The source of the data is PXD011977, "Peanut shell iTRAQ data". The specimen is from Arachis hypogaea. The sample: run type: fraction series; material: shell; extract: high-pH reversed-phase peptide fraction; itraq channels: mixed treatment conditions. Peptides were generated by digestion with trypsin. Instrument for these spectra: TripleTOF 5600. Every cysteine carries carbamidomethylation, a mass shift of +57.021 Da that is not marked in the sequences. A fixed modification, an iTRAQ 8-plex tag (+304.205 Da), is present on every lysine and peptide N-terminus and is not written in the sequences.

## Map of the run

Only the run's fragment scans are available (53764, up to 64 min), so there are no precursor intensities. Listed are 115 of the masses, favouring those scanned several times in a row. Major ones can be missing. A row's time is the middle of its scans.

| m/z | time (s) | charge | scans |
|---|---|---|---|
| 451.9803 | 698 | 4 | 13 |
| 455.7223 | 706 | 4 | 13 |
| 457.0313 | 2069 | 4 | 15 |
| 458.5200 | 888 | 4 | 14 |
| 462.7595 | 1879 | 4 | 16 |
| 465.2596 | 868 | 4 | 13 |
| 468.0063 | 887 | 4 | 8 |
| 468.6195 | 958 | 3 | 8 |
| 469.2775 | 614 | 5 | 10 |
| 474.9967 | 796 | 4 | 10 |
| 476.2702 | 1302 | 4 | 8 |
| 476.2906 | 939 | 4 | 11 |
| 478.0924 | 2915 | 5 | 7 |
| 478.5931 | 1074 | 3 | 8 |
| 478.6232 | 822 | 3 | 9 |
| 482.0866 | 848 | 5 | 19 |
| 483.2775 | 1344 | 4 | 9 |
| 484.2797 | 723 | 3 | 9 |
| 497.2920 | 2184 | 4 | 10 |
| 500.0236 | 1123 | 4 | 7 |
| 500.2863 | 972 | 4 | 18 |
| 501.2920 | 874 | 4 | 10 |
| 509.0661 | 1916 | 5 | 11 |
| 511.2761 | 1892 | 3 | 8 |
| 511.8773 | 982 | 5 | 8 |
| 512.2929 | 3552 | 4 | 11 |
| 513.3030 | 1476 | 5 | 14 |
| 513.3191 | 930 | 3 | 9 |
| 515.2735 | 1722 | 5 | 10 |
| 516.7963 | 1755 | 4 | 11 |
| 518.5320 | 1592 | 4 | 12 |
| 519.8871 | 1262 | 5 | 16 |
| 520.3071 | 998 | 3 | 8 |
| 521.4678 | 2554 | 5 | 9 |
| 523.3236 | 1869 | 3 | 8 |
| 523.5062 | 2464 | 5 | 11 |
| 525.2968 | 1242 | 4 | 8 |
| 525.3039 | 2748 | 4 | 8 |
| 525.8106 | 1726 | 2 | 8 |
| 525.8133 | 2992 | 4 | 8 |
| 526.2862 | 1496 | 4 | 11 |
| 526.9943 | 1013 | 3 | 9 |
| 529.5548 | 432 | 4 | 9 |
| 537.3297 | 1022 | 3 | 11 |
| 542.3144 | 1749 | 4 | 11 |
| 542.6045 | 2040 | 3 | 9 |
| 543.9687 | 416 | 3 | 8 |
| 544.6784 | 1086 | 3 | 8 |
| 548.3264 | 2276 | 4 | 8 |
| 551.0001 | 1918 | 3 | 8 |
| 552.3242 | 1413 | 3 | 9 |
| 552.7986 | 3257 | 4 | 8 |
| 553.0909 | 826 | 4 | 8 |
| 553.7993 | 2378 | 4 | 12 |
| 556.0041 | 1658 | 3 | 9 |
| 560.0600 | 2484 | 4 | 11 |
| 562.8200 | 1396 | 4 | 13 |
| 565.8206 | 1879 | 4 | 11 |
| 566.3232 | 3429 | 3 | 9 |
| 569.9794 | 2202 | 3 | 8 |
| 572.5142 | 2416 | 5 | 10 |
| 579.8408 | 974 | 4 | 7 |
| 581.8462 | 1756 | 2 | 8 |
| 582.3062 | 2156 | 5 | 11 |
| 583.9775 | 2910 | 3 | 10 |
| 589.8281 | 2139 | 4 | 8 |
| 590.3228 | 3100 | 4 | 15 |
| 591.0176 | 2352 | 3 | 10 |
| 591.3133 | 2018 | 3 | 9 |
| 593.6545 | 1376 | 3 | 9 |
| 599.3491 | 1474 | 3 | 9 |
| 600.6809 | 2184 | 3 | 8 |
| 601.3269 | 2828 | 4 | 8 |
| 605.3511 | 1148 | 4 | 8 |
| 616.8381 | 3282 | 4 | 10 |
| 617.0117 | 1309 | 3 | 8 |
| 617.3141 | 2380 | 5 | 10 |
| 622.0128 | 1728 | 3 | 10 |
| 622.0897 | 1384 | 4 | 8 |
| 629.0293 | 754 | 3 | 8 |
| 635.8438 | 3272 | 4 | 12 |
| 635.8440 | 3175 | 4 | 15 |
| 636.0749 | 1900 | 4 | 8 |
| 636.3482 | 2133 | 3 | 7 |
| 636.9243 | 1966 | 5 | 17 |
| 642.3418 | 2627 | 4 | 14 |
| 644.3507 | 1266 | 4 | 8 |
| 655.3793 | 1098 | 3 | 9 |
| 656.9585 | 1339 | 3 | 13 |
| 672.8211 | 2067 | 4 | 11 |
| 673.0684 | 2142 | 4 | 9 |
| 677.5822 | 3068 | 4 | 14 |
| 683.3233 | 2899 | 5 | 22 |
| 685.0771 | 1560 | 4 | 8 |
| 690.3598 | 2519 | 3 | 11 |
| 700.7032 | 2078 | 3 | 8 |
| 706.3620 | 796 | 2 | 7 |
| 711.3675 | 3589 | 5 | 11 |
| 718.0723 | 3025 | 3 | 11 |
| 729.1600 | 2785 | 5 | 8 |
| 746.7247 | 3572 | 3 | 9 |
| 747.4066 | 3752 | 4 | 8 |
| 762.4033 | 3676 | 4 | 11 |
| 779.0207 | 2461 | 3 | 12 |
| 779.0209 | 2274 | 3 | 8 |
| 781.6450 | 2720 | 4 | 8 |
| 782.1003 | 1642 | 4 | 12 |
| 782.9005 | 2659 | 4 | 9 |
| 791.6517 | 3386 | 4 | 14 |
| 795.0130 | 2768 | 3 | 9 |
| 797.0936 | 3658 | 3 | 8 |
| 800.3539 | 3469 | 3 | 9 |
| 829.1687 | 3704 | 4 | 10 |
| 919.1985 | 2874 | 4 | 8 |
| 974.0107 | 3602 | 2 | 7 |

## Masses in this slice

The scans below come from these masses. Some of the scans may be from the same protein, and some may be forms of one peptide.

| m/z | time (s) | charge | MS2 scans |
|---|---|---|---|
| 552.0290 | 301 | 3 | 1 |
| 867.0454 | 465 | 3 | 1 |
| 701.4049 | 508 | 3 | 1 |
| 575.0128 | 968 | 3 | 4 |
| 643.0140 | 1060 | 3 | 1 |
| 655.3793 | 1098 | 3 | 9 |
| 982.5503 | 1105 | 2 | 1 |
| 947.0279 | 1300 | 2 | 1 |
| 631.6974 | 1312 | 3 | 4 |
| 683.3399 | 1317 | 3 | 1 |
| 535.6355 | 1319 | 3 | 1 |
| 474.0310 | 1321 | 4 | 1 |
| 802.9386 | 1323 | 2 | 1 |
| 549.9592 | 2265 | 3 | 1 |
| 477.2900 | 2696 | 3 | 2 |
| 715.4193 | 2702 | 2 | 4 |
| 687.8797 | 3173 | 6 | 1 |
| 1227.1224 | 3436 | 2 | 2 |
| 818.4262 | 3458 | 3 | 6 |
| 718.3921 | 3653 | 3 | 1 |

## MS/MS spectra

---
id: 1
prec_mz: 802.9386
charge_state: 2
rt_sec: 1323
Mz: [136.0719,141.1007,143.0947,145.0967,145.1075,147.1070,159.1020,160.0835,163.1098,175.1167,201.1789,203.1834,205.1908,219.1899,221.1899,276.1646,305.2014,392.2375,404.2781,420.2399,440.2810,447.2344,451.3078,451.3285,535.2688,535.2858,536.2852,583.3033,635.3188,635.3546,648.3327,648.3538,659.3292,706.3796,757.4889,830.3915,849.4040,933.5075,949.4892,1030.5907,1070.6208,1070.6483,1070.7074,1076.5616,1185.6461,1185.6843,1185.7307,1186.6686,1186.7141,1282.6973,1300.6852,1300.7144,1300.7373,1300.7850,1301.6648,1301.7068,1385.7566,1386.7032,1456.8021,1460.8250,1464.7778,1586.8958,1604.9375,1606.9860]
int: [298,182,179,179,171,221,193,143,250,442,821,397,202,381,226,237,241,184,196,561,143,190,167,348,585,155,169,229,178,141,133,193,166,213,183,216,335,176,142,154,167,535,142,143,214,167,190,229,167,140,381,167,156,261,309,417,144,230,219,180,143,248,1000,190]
Hits:
1. DDLSNVQLQIR [99%]
Source protein: MAR-binding filament-like protein (Ahy_A07g037363, A0A445CII2)
Labelled peaks: 175.1167 y(1); 1070.6208 y(9); 1185.6461 y(10); 420.2399 b(1); 535.2688 b(2); 648.3538 b(3); 1076.5616 b(7); 1300.6852 b(9)-17; 392.2375 a(1)

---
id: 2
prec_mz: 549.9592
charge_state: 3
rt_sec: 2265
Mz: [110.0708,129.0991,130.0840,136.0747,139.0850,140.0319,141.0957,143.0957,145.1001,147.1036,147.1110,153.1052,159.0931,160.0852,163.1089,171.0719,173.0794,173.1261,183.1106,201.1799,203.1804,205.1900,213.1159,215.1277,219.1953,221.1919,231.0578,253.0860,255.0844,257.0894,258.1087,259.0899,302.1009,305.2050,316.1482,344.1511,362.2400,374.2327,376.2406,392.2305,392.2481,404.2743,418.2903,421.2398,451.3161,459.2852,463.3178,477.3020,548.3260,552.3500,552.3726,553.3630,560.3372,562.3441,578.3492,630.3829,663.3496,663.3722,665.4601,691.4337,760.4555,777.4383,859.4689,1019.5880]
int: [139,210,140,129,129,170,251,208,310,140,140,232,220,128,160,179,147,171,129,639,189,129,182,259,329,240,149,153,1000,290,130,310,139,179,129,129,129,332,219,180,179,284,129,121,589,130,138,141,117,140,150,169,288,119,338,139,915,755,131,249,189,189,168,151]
Hits: unknown

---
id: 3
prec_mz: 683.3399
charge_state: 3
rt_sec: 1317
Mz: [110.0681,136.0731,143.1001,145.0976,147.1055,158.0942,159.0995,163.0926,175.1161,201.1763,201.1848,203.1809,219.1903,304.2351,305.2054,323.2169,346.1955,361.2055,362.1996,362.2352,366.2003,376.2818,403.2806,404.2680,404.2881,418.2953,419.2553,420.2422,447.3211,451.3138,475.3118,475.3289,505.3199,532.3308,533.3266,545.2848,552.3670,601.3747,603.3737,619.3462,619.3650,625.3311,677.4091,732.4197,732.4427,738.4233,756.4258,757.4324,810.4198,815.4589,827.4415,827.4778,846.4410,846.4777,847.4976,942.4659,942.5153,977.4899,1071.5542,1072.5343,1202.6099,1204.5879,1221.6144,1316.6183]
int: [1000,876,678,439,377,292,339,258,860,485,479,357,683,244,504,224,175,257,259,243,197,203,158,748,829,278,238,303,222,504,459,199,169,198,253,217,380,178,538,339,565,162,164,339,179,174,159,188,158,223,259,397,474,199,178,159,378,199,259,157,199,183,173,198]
Hits:
1. VAQENMEDAHSLIMR [99%]
Source protein: MAR-binding filament-like protein (Ahy_A07g037363, A0A445CII2)
Labelled peaks: 175.1161 y(1); 532.3308 y(4); 619.3650 y(5); 756.4258 y(6); 827.4415 y(7); 942.4659 y(8); 1316.6183 y(11); 404.2881 b(1); 475.3118 b(2); 603.3737 b(3); 732.4197 b(4); 846.4777 b(5); 977.4899 b(6); 158.0942 y(1)-17; 810.4198 y(7)-17; 376.2818 a(1); 447.3211 a(2)

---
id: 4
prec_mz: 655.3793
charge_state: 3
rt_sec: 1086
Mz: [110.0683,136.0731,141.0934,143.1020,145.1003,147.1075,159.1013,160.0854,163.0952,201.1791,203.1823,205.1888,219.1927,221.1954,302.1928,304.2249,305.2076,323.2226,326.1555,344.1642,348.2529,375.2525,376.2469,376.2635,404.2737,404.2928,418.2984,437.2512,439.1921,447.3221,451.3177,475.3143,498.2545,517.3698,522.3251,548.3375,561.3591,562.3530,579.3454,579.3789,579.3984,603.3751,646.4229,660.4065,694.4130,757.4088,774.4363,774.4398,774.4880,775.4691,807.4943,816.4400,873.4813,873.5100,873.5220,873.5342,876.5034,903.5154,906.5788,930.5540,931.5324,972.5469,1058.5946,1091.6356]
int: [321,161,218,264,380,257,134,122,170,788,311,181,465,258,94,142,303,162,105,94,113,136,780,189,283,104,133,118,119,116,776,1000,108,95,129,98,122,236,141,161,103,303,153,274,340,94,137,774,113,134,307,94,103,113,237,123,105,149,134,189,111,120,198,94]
Hits:
1. AVQGNVGQVLDQK [99%]
Source protein: ABC transporter E family member (Ahy_Scaffold1g107279, A0A444WV33)
Labelled peaks: 451.3177 y(1); 579.3789 y(2); 694.4130 y(3); 807.4943 y(4); 1091.6356 y(7); 376.2469 b(1); 475.3143 b(2); 603.3751 b(3); 660.4065 b(4); 774.4398 b(5); 873.5100 b(6); 1058.5946 b(8); 562.3530 y(2)-17; 757.4088 b(5)-17; 348.2529 a(1); 447.3221 a(2)

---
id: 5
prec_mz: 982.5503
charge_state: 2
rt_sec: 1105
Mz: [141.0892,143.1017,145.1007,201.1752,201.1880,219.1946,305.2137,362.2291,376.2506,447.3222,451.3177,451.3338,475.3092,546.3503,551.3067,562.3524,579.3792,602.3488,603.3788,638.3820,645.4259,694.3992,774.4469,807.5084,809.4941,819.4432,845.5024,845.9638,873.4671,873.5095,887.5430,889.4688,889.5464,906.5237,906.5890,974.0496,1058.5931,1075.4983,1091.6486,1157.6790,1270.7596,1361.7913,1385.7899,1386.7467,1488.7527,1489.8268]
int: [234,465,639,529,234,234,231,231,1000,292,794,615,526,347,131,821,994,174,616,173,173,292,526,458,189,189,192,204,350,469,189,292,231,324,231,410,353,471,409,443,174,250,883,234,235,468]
Same neutral mass as scan 4, at another charge and at about the same time. Recurring here: scan 4's b(3), b(5), b(6), b(8), y(1), y(2), y(3) and y(7).
Hits:
1. AVQGNVGQVLDQK [99%]
Source protein: ABC transporter E family member (Ahy_Scaffold1g107279, A0A444WV33)
Labelled peaks: 451.3177 y(1); 579.3792 y(2); 694.3992 y(3); 1091.6486 y(7); 1361.7913 y(10); 1489.8268 y(11); 376.2506 b(1); 475.3092 b(2); 603.3788 b(3); 774.4469 b(5); 873.5095 b(6); 1058.5931 b(8); 1157.6790 b(9); 1270.7596 b(10); 1385.7899 b(11); 562.3524 y(2)-17; 889.5464 y(5)-17; 447.3222 a(2); 974.0496 p-17^2; 305.2137 intact tag

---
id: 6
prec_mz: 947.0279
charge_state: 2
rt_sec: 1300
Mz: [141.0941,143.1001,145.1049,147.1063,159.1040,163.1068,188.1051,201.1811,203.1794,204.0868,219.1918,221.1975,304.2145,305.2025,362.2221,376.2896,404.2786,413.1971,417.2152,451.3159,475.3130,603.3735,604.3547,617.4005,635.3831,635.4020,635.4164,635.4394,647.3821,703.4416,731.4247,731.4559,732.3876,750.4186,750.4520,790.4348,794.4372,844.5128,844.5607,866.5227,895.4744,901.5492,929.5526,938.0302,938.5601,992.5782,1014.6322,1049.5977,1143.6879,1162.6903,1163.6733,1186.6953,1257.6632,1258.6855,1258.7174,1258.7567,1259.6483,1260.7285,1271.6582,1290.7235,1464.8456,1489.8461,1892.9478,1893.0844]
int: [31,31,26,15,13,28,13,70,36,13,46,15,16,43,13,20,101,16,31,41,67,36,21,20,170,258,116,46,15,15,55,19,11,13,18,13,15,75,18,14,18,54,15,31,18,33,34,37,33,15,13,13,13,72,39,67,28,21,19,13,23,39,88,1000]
Hits:
1. VAQQLGLEDPSK [99%]
Source protein: ubiquitinyl hydrolase 1 (Ahy_A07g031608, A0A445C4I0)
Labelled peaks: 451.3159 y(1); 635.4020 y(3); 750.4186 y(4); 1049.5977 y(7); 1290.7235 y(9); 1489.8461 y(11); 404.2786 b(1); 475.3130 b(2); 603.3735 b(3); 731.4247 b(4); 844.5128 b(5); 901.5492 b(6); 1014.6322 b(7); 1143.6879 b(8); 1258.6855 b(9); 617.4005 y(3)-18; 376.2896 a(1); 703.4416 a(4); 938.0302 p-18^2; 1893.0844 p

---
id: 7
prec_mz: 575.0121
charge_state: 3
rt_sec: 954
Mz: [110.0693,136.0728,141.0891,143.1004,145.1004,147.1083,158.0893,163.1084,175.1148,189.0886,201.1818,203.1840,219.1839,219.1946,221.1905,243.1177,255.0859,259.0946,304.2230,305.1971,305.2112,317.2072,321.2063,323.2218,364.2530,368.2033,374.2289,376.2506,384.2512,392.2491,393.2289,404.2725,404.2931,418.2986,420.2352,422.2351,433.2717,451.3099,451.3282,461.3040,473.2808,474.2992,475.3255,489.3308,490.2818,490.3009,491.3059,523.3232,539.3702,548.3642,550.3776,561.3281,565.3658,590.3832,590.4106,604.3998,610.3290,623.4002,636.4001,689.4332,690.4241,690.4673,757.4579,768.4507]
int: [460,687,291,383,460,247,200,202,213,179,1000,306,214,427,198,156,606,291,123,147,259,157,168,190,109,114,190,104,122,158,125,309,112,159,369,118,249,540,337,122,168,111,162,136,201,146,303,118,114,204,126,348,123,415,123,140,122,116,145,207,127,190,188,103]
Hits:
1. QQLIDDVRK [90%]
Source protein: 6-phosphogluconate dehydrogenase, decarboxylating (Ahy_A04g017421, A0A445DAZ1)
Labelled peaks: 451.3099 y(1); 433.2717 b(1); 561.3281 b(2); 590.3832 y(2)-17; 305.2112 intact tag

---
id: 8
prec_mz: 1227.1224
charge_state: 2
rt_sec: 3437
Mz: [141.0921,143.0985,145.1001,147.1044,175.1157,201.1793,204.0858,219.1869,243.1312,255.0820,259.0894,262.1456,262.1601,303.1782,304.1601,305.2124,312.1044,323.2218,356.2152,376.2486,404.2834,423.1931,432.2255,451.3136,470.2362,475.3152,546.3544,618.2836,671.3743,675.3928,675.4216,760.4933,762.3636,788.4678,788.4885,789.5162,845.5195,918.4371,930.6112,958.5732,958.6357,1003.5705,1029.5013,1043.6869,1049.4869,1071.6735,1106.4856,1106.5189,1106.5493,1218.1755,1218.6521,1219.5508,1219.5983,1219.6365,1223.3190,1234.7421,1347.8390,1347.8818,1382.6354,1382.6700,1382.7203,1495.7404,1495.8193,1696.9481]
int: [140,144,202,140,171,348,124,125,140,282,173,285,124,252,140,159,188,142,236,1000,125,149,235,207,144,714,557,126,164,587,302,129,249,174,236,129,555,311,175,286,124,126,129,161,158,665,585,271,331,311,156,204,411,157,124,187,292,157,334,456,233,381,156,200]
Hits:
1. AVAELGLLYLGMGVSGGEEGAR [99%]
Source protein: 6-phosphogluconate dehydrogenase, decarboxylating (Ahy_A04g017421, A0A445DAZ1)
Labelled peaks: 175.1157 y(1); 303.1782 y(3); 432.2255 y(4); 618.2836 y(6); 918.4371 y(10); 1049.4869 y(11); 1106.4856 y(12); 1219.5508 y(13); 1382.6354 y(14); 1495.7404 y(15); 376.2486 b(1); 475.3152 b(2); 546.3544 b(3); 675.3928 b(4); 788.4885 b(5); 845.5195 b(6); 958.5732 b(7); 1071.6735 b(8); 1234.7421 b(9); 1347.8390 b(10); 1218.6521 p-17^2; 305.2124 intact tag

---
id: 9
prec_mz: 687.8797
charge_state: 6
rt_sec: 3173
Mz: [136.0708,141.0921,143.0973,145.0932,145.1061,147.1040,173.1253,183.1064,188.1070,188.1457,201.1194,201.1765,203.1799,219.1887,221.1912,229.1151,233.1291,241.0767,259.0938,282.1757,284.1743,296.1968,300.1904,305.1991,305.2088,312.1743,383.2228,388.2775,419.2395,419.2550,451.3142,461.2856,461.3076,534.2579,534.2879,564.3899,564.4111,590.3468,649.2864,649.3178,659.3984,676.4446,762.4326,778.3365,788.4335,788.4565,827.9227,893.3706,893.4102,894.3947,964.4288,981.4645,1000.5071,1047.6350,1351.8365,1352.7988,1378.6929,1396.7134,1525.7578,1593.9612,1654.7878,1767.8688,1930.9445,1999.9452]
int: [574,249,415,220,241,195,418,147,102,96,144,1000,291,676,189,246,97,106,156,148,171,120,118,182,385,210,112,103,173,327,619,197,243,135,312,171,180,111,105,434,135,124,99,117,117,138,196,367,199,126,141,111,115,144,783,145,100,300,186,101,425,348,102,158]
Hits:
1. NDDEDAKEELYSLVTVVEIPKEEIK [99%]
Source protein: 60S ribosomal protein L31 (Ahy_A05g023340, A0A444YZH0)
Labelled peaks: 451.3142 y(1); 564.4111 y(2); 1351.8365 y(6); 1593.9612 y(8); 419.2550 b(1); 534.2879 b(2); 649.3178 b(3); 778.3365 b(4); 893.3706 b(5); 964.4288 b(6); 1396.7134 b(7); 1525.7578 b(8); 1654.7878 b(9); 1767.8688 b(10); 1930.9445 b(11); 1378.6929 b(7)-18; 1999.9452 b(12)-18; 1000.5071 b(12)-18^2; 300.1904 internal SLV; 659.3984 internal PKE; 762.4326 internal AKEE

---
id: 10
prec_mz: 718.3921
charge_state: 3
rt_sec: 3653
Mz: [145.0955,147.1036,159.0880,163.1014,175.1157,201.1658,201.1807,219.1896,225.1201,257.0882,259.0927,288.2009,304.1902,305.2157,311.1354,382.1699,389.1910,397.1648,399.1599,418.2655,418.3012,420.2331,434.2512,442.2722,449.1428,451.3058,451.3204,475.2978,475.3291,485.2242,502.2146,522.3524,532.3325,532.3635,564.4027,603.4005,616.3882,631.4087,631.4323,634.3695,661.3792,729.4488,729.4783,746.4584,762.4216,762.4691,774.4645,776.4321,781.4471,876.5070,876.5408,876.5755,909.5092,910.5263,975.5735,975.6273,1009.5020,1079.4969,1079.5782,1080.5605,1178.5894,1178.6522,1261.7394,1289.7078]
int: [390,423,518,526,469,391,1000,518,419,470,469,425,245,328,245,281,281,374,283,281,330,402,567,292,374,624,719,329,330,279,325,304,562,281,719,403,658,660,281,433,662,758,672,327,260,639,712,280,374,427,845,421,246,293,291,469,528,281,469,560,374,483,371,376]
Hits:
1. GLGVMSDDVVFLSQLIR [80%]
Source protein: RCK N-terminal domain-containing protein (Ahy_A03g011777, A0A445DRQ9), if the peptide is right
Labelled peaks: 175.1157 y(1); 288.2009 y(2); 616.3882 y(5); 729.4488 y(6); 876.5408 y(7); 975.5735 y(8); 532.3325 b(3); 631.4087 b(4); 1178.5894 b(9)

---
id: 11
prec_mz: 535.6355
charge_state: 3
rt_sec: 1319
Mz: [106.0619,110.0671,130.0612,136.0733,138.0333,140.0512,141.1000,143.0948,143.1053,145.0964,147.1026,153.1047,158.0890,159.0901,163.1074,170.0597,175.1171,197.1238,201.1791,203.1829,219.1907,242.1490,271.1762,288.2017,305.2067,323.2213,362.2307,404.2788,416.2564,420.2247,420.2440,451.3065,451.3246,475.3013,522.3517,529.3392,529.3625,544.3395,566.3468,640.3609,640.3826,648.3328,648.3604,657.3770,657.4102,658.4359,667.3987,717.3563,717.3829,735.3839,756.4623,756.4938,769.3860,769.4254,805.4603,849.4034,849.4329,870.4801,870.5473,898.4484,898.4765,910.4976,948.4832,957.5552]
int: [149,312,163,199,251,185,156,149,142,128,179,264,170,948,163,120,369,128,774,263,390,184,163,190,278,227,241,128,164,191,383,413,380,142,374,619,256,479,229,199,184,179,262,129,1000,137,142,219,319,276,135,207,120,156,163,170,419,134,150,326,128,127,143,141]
Same neutral mass as scan 1, at another charge and at about the same time. The peaks in common include scan 1's b(1), b(3) and y(1).
Hits:
1. DDLSNVQLQIR [99%]
Source protein: MAR-binding filament-like protein (Ahy_A07g037363, A0A445CII2)
Labelled peaks: 175.1171 y(1); 288.2017 y(2); 416.2564 y(3); 529.3392 y(4); 657.4102 y(5); 756.4623 y(6); 957.5552 y(8); 420.2440 b(1); 648.3604 b(3); 735.3839 b(4); 849.4329 b(5); 948.4832 b(6); 271.1762 y(2)-17; 640.3826 y(5)-17; 717.3829 b(4)-18

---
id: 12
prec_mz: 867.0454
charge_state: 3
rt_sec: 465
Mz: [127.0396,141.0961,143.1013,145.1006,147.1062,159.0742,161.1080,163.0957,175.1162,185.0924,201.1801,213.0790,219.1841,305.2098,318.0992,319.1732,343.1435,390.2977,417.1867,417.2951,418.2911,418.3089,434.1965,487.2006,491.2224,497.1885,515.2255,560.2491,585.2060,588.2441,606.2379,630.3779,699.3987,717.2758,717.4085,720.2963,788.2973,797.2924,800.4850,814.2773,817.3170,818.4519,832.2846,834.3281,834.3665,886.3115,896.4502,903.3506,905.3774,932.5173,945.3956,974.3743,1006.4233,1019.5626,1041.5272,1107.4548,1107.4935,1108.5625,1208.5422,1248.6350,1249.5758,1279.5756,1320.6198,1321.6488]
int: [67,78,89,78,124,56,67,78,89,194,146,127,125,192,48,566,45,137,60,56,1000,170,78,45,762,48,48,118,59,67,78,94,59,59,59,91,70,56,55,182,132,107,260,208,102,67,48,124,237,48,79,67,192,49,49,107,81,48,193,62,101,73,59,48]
Hits:
1. LPDSTNSDDAATTTANNN[Deamidated]GN[Deamidated]GSR [98%]
Source protein: Uncharacterized protein (Ahy_B06g084383, A0A444YRR4)
Labelled peaks: 175.1162 y(1); 319.1732 y(3); 434.1965 y(4); 491.2224 y(5); 606.2379 y(6); 720.2963 y(7); 834.3281 y(8); 905.3774 y(9); 1006.4233 y(10); 1107.4548 y(11); 1279.5756 y(13); 418.2911 b(1); 630.3779 b(3); 717.4085 b(4); 818.4519 b(5); 932.5173 b(6); 1249.5758 b(9); 1320.6198 b(10); 588.2441 y(6)-18; 817.3170 y(8)-17; 699.3987 b(4)-18; 390.2977 a(1); 305.2098 intact tag

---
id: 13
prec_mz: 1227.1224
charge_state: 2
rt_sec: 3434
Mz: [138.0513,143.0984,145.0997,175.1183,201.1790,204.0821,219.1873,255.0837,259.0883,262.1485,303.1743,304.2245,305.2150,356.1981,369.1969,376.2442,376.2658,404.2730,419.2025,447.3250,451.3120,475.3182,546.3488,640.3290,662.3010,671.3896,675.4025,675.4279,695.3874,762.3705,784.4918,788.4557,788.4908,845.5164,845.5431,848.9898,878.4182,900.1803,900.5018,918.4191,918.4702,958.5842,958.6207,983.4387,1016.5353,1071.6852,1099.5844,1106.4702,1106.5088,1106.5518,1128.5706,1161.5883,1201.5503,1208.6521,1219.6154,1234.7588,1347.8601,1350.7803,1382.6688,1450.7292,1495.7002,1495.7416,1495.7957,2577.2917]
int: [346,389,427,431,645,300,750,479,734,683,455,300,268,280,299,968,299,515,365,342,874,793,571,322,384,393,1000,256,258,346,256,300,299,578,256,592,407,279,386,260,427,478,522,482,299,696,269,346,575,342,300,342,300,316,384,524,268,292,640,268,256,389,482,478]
The same precursor as scan 8 and at about the same time. The peaks in common include that scan's b(7), b(8), b(9), y(1), y(3), y(10), y(12) and y(15).
Hits:
1. AVAELGLLYLGMGVSGGEEGAR [99%]
Source protein: 6-phosphogluconate dehydrogenase, decarboxylating (Ahy_A04g017421, A0A445DAZ1)
Labelled peaks: 175.1183 y(1); 303.1743 y(3); 918.4191 y(10); 1106.4702 y(12); 1495.7416 y(15); 376.2442 b(1); 475.3182 b(2); 546.3488 b(3); 675.4025 b(4); 788.4908 b(5); 845.5164 b(6); 958.5842 b(7); 1071.6852 b(8); 1234.7588 b(9); 1201.5503 y(13)-18; 447.3250 a(2)

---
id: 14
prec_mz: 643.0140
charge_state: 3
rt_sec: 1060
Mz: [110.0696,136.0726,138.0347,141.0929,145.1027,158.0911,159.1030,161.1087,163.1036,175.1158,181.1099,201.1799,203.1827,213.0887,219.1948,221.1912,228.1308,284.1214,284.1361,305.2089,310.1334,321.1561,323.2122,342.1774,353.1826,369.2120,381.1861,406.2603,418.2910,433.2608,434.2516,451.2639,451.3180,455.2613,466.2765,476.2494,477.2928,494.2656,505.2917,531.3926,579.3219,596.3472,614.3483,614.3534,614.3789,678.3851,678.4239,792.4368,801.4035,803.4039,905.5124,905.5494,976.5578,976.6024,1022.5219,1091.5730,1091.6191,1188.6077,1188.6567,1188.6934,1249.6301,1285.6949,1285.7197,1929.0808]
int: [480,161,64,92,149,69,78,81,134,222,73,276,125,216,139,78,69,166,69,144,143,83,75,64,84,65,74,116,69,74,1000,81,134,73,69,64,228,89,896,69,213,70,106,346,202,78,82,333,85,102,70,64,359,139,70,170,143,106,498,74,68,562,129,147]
Hits:
1. EAHPPDAINVQIYR [99%]
Source protein: Rhodanese domain-containing protein (Ahy_A07g034176, A0A445CB69)
Labelled peaks: 175.1158 y(1); 451.2639 y(3); 579.3219 y(4); 678.3851 y(5); 792.4368 y(6); 905.5124 y(7); 976.5578 y(8); 1091.5730 y(9); 1188.6567 y(10); 1285.6949 y(11); 434.2516 b(1); 505.2917 b(2); 476.2494 b(6)^2; 1022.5219 b(7); 1249.6301 b(9); 158.0911 y(1)-17; 321.1561 y(2)-17; 406.2603 a(1); 477.2928 a(2); 614.3534 a(3); 228.1308 internal IN; 284.1214 internal PDA; 342.1774 internal NVQ; 455.2613 internal INVQ; 110.0696 imm(H); 136.0726 imm(Y); 305.2089 intact tag

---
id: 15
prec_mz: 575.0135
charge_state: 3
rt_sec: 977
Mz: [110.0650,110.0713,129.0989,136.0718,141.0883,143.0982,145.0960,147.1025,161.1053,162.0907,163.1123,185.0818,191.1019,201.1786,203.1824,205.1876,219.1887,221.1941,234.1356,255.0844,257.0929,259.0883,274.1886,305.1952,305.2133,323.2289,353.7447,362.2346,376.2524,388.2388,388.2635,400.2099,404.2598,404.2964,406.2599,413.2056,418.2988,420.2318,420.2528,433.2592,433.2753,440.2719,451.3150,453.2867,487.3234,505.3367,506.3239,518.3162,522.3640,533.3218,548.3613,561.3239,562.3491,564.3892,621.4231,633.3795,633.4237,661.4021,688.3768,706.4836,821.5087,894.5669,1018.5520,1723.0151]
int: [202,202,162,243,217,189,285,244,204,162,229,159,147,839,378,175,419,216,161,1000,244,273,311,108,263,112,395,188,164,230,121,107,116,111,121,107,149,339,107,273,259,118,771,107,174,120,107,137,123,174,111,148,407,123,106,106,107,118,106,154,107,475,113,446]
Hits:
1. QQLIDDVRK [90%]
Source protein: 6-phosphogluconate dehydrogenase, decarboxylating (Ahy_A04g017421, A0A445DAZ1)
Labelled peaks: 451.3150 y(1); 706.4836 y(3); 353.7447 y(3)^2; 821.5087 y(4); 388.2388 y(7)^3; 561.3239 b(2); 1723.0151 p; 305.2133 intact tag

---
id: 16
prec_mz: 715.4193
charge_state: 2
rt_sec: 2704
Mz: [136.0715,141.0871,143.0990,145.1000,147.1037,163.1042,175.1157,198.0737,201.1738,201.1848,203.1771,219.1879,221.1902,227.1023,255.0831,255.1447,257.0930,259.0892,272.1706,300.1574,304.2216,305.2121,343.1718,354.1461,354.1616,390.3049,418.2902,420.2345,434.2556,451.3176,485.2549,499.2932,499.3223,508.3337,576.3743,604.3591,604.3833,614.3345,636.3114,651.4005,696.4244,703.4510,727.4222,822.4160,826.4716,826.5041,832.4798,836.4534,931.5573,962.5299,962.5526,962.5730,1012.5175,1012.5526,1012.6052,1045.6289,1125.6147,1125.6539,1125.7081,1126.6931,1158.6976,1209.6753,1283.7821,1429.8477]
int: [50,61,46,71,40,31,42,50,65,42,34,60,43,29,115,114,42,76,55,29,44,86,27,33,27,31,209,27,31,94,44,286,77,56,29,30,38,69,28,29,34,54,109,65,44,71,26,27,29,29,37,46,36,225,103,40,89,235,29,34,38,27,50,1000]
Hits:
1. IWVLDGGLPR [99%]
Source protein: Sulfurtransferase (Ahy_B08g090687, A0A444Y0H7)
Labelled peaks: 175.1157 y(1); 272.1706 y(2); 499.2932 y(5); 614.3345 y(6); 727.4222 y(7); 826.4716 y(8); 1012.5526 y(9); 418.2902 b(1); 604.3833 b(2); 703.4510 b(3); 931.5573 b(5); 1158.6976 b(8); 255.1447 y(2)-17; 390.3049 a(1); 576.3743 a(2); 1429.8477 p; 305.2121 intact tag

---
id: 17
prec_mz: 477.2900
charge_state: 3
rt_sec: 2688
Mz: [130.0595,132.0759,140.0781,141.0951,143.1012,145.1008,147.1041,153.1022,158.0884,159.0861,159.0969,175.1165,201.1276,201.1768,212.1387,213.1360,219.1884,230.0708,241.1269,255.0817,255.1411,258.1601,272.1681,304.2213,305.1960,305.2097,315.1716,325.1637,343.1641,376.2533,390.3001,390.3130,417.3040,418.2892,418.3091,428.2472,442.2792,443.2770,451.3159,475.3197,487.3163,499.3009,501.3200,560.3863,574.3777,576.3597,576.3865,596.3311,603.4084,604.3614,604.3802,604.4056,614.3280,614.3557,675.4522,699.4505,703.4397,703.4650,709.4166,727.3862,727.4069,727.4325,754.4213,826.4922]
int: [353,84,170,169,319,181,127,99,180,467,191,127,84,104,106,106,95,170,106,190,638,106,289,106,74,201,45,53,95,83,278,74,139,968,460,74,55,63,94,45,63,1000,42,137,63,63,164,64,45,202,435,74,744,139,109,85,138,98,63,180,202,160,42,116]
Same neutral mass as scan 16, in a different charge state and at about the same time. The peaks in common include that scan's b(1), b(2), b(3), y(1), y(2), y(5), y(6) and y(7).
Hits:
1. IWVLDGGLPR [99%]
Source protein: Sulfurtransferase (Ahy_B08g090687, A0A444Y0H7)
Labelled peaks: 175.1165 y(1); 272.1681 y(2); 442.2792 y(4); 499.3009 y(5); 614.3280 y(6); 727.4069 y(7); 826.4922 y(8); 418.2892 b(1); 604.3802 b(2); 703.4397 b(3); 255.1411 y(2)-17; 390.3001 a(1); 576.3865 a(2); 675.4522 a(3); 343.1641 internal LDGG

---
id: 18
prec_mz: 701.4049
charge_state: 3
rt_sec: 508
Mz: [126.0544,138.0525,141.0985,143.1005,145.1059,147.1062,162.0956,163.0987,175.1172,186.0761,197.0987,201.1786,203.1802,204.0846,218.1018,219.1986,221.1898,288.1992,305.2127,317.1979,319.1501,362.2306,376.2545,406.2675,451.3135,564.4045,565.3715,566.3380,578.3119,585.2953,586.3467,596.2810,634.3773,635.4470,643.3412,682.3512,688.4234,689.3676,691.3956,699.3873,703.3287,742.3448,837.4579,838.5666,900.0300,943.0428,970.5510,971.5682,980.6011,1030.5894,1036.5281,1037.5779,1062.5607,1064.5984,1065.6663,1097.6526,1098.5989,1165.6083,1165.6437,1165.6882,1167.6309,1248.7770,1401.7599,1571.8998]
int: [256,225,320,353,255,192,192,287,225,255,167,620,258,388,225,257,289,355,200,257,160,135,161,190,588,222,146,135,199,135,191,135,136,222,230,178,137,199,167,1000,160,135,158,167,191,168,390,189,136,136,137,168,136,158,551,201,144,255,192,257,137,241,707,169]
Hits:
1. TKVELSHPNAELR [98%]
Source protein: ubiquitinyl hydrolase 1 (Ahy_A07g031608, A0A445C4I0)
Labelled peaks: 175.1172 y(1); 288.1992 y(2); 699.3873 y(6); 1165.6083 y(10); 406.2675 b(1); 838.5666 b(2); 585.2953 y(5)-17; 682.3512 y(6)-17; 1248.7770 b(6)-18; 305.2127 intact tag

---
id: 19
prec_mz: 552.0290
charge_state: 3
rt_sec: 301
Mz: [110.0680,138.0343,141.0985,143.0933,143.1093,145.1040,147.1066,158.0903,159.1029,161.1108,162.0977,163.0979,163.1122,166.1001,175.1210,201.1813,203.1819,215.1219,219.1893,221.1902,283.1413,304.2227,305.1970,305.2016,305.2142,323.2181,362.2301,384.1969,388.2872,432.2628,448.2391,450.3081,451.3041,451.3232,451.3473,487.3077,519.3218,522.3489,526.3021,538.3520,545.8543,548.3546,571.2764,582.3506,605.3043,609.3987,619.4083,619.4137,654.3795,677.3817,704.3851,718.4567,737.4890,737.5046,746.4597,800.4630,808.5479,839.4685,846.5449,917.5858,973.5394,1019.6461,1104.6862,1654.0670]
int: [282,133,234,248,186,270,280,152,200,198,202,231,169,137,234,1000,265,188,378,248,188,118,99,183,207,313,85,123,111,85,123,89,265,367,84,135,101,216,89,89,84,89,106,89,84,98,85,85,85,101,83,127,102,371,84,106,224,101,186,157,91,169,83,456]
Hits:
1. KAPNAIK [90%]
Source protein: 60S ribosomal protein L31 (Ahy_A05g023340, A0A444YZH0)
Labelled peaks: 451.3232 y(1); 846.5449 y(5); 917.5858 y(6); 737.5046 b(1); 808.5479 b(2); 1019.6461 b(4); 545.8543 b(5)^2; 305.2142 intact tag

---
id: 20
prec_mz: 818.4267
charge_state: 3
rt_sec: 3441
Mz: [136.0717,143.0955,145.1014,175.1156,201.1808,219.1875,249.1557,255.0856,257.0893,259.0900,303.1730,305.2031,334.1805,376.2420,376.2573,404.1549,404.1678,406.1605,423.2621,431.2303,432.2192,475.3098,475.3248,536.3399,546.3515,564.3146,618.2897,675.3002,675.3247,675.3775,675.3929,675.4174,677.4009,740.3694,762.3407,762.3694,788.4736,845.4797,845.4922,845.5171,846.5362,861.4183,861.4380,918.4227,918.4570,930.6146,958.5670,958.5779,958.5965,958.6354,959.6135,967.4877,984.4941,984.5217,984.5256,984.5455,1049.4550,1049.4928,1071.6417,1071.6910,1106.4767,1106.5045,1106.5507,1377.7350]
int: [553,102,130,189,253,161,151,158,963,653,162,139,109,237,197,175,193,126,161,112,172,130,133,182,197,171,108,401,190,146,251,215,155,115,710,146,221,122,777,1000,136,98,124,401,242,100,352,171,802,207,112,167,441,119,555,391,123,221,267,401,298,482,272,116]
The same neutral mass as scan 8, in a different charge state and at about the same time. The peaks in common include scan 8's b(5), b(8), y(1), y(3), y(4), y(6), y(10) and y(12).
Hits:
1. AVAELGLLYLGMGVSGGEEGAR [99%]
Source protein: 6-phosphogluconate dehydrogenase, decarboxylating (Ahy_A04g017421, A0A445DAZ1)
Labelled peaks: 175.1156 y(1); 303.1730 y(3); 432.2192 y(4); 618.2897 y(6); 675.3002 y(7); 762.3407 y(8); 861.4183 y(9); 918.4227 y(10); 1049.4550 y(11); 1106.4767 y(12); 376.2420 b(1); 475.3248 b(2); 546.3515 b(3); 675.3929 b(4); 788.4736 b(5); 845.4922 b(6); 958.5965 b(7); 1071.6910 b(8)

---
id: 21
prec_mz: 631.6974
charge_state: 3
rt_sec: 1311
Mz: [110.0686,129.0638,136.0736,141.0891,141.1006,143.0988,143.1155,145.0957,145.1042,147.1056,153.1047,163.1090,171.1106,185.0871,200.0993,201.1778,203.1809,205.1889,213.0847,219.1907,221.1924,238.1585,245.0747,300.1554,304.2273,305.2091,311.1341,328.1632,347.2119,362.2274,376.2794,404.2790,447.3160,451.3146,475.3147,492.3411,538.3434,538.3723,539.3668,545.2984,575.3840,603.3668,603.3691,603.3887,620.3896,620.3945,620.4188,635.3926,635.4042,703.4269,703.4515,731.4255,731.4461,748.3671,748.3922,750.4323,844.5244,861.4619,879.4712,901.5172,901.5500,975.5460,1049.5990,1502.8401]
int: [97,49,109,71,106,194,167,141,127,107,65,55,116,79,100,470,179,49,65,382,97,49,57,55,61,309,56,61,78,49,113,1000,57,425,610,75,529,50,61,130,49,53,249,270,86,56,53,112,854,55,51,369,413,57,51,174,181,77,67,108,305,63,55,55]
The same neutral mass as scan 6, at another charge and at about the same time. Recurring here: scan 6's b(3), b(4), b(5), b(6), y(1), y(3), y(4) and y(7).
Hits:
1. VAQQLGLEDPSK [99%]
Source protein: ubiquitinyl hydrolase 1 (Ahy_A07g031608, A0A445C4I0)
Labelled peaks: 451.3146 y(1); 538.3434 y(2); 635.4042 y(3); 750.4323 y(4); 879.4712 y(5); 1049.5990 y(7); 404.2790 b(1); 475.3147 b(2); 603.3691 b(3); 731.4255 b(4); 844.5244 b(5); 901.5500 b(6); 861.4619 y(5)-18; 975.5460 y(6)-17; 376.2794 a(1); 447.3160 a(2); 575.3840 a(3); 171.1106 internal LG; 213.0847 internal DP; 245.0747 internal ED; 300.1554 internal GLE; 328.1632 internal AQQ; 305.2091 intact tag

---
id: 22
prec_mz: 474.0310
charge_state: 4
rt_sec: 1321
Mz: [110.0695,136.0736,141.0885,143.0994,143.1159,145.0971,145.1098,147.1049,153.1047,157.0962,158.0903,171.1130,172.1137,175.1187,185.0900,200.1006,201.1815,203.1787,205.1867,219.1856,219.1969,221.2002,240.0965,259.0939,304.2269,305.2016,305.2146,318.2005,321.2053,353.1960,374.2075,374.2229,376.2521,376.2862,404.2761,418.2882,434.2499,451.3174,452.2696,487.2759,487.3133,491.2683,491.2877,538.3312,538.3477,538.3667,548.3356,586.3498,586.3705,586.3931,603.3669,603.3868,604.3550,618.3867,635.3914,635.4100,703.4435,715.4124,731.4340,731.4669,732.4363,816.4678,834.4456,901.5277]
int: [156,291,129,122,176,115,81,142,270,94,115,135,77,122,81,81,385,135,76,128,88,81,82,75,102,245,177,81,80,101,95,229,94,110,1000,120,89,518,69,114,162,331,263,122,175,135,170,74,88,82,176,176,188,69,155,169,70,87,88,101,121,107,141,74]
The same neutral mass as scan 21, at another charge and at about the same time. The peaks in common include that scan's b(1), b(3), b(4), y(1), y(2) and y(3).
Hits:
1. VAQQLGLEDPSK [99%]
Source protein: ubiquitinyl hydrolase 1 (Ahy_A07g031608, A0A445C4I0)
Labelled peaks: 451.3174 y(1); 538.3477 y(2); 635.4100 y(3); 318.2005 y(3)^2; 404.2761 b(1); 603.3669 b(3); 731.4340 b(4); 901.5277 b(6); 618.3867 y(3)-17; 586.3498 b(3)-17; 376.2862 a(1)

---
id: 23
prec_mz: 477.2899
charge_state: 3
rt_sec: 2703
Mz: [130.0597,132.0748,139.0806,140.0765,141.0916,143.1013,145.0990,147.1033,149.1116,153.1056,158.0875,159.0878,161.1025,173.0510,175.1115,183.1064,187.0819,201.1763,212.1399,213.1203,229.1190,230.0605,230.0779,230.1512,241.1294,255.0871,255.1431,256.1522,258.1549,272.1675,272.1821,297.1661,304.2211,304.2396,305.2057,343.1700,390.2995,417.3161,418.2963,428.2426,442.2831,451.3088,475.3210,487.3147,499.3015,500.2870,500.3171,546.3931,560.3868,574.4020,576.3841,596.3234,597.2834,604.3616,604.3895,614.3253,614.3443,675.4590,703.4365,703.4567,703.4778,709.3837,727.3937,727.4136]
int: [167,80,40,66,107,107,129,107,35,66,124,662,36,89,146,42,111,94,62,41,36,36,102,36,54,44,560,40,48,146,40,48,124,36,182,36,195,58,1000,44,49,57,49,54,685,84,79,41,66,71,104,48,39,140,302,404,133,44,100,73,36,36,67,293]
Same precursor as scan 17 and at about the same time. Shared peaks include scan 17's b(1), b(3), y(2), y(4), y(5), y(6) and y(7).
Hits:
1. IWVLDGGLPR [99%]
Source protein: Sulfurtransferase (Ahy_B08g090687, A0A444Y0H7)
Labelled peaks: 272.1675 y(2); 442.2831 y(4); 499.3015 y(5); 614.3253 y(6); 727.4136 y(7); 418.2963 b(1); 703.4365 b(3); 255.1431 y(2)-17; 596.3234 y(6)-18; 390.2995 a(1); 576.3841 a(2); 675.4590 a(3); 229.1190 internal LD; 230.0779 internal DGG

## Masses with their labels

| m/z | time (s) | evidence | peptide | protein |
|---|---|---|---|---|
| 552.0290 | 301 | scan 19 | KAPNAIK | 60S ribosomal protein L31 (A0A444YZH0) |
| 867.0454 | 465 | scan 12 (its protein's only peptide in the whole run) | LPDSTNSDDAATTTANNN[Deamidated]GN[Deamidated]GSR | Uncharacterized protein (A0A444YRR4) (rests on one peptide) |
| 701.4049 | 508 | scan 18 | TKVELSHPNAELR | ubiquitinyl hydrolase 1 (A0A445C4I0) |
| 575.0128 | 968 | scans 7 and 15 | QQLIDDVRK | 6-phosphogluconate dehydrogenase, decarboxylating (A0A445DAZ1) |
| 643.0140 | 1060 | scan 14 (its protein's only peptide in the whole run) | EAHPPDAINVQIYR | Rhodanese domain-containing protein (A0A445CB69) (rests on one peptide) |
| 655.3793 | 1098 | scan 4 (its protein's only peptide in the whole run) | AVQGNVGQVLDQK | ABC transporter E family member (A0A444WV33) (rests on one peptide) |
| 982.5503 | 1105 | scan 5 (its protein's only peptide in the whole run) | AVQGNVGQVLDQK | ABC transporter E family member (A0A444WV33) (rests on one peptide) |
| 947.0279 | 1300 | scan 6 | VAQQLGLEDPSK | ubiquitinyl hydrolase 1 (A0A445C4I0) |
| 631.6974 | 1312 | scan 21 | VAQQLGLEDPSK | ubiquitinyl hydrolase 1 (A0A445C4I0) |
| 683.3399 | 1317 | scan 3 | VAQENMEDAHSLIMR | MAR-binding filament-like protein (A0A445CII2) |
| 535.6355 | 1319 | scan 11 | DDLSNVQLQIR | MAR-binding filament-like protein (A0A445CII2) |
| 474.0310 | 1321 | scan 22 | VAQQLGLEDPSK | ubiquitinyl hydrolase 1 (A0A445C4I0) |
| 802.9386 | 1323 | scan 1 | DDLSNVQLQIR | MAR-binding filament-like protein (A0A445CII2) |
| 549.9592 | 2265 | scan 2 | unknown | - |
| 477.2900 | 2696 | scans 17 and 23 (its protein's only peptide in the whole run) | IWVLDGGLPR | Sulfurtransferase (A0A444Y0H7) (rests on one peptide) |
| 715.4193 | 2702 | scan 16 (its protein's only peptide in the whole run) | IWVLDGGLPR | Sulfurtransferase (A0A444Y0H7) (rests on one peptide) |
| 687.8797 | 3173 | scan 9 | NDDEDAKEELYSLVTVVEIPKEEIK | 60S ribosomal protein L31 (A0A444YZH0) |
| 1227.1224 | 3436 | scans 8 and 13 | AVAELGLLYLGMGVSGGEEGAR | 6-phosphogluconate dehydrogenase, decarboxylating (A0A445DAZ1) |
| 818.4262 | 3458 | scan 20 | AVAELGLLYLGMGVSGGEEGAR | 6-phosphogluconate dehydrogenase, decarboxylating (A0A445DAZ1) |
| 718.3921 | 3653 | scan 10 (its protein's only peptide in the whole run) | GLGVMSDDVVFLSQLIR (uncertain) | RCK N-terminal domain-containing protein (A0A445DRQ9), if the peptide is right (rests on one peptide) |

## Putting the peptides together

- Scans 1, 3 and 11: 2 peptides of MAR-binding filament-like protein (Ahy_A07g037363, A0A445CII2). These scans cover residues 284-294 and 618-632 of its 706 residues.
- Scans 6, 18, 21 and 22: 2 peptides of ubiquitinyl hydrolase 1 (Ahy_A07g031608, A0A445C4I0). These scans cover residues 837-848 and 993-1005 of its 1173 residues.
- Scans 7, 8, 13, 15 and 20: 2 peptides of 6-phosphogluconate dehydrogenase, decarboxylating (Ahy_A04g017421, A0A445DAZ1). These scans cover residues 119-140 and 326-334 of its 486 residues.
- Scans 9 and 19: 2 peptides of 60S ribosomal protein L31 (Ahy_A05g023340, A0A444YZH0). These scans cover residues 33-39 and 85-109 of its 120 residues.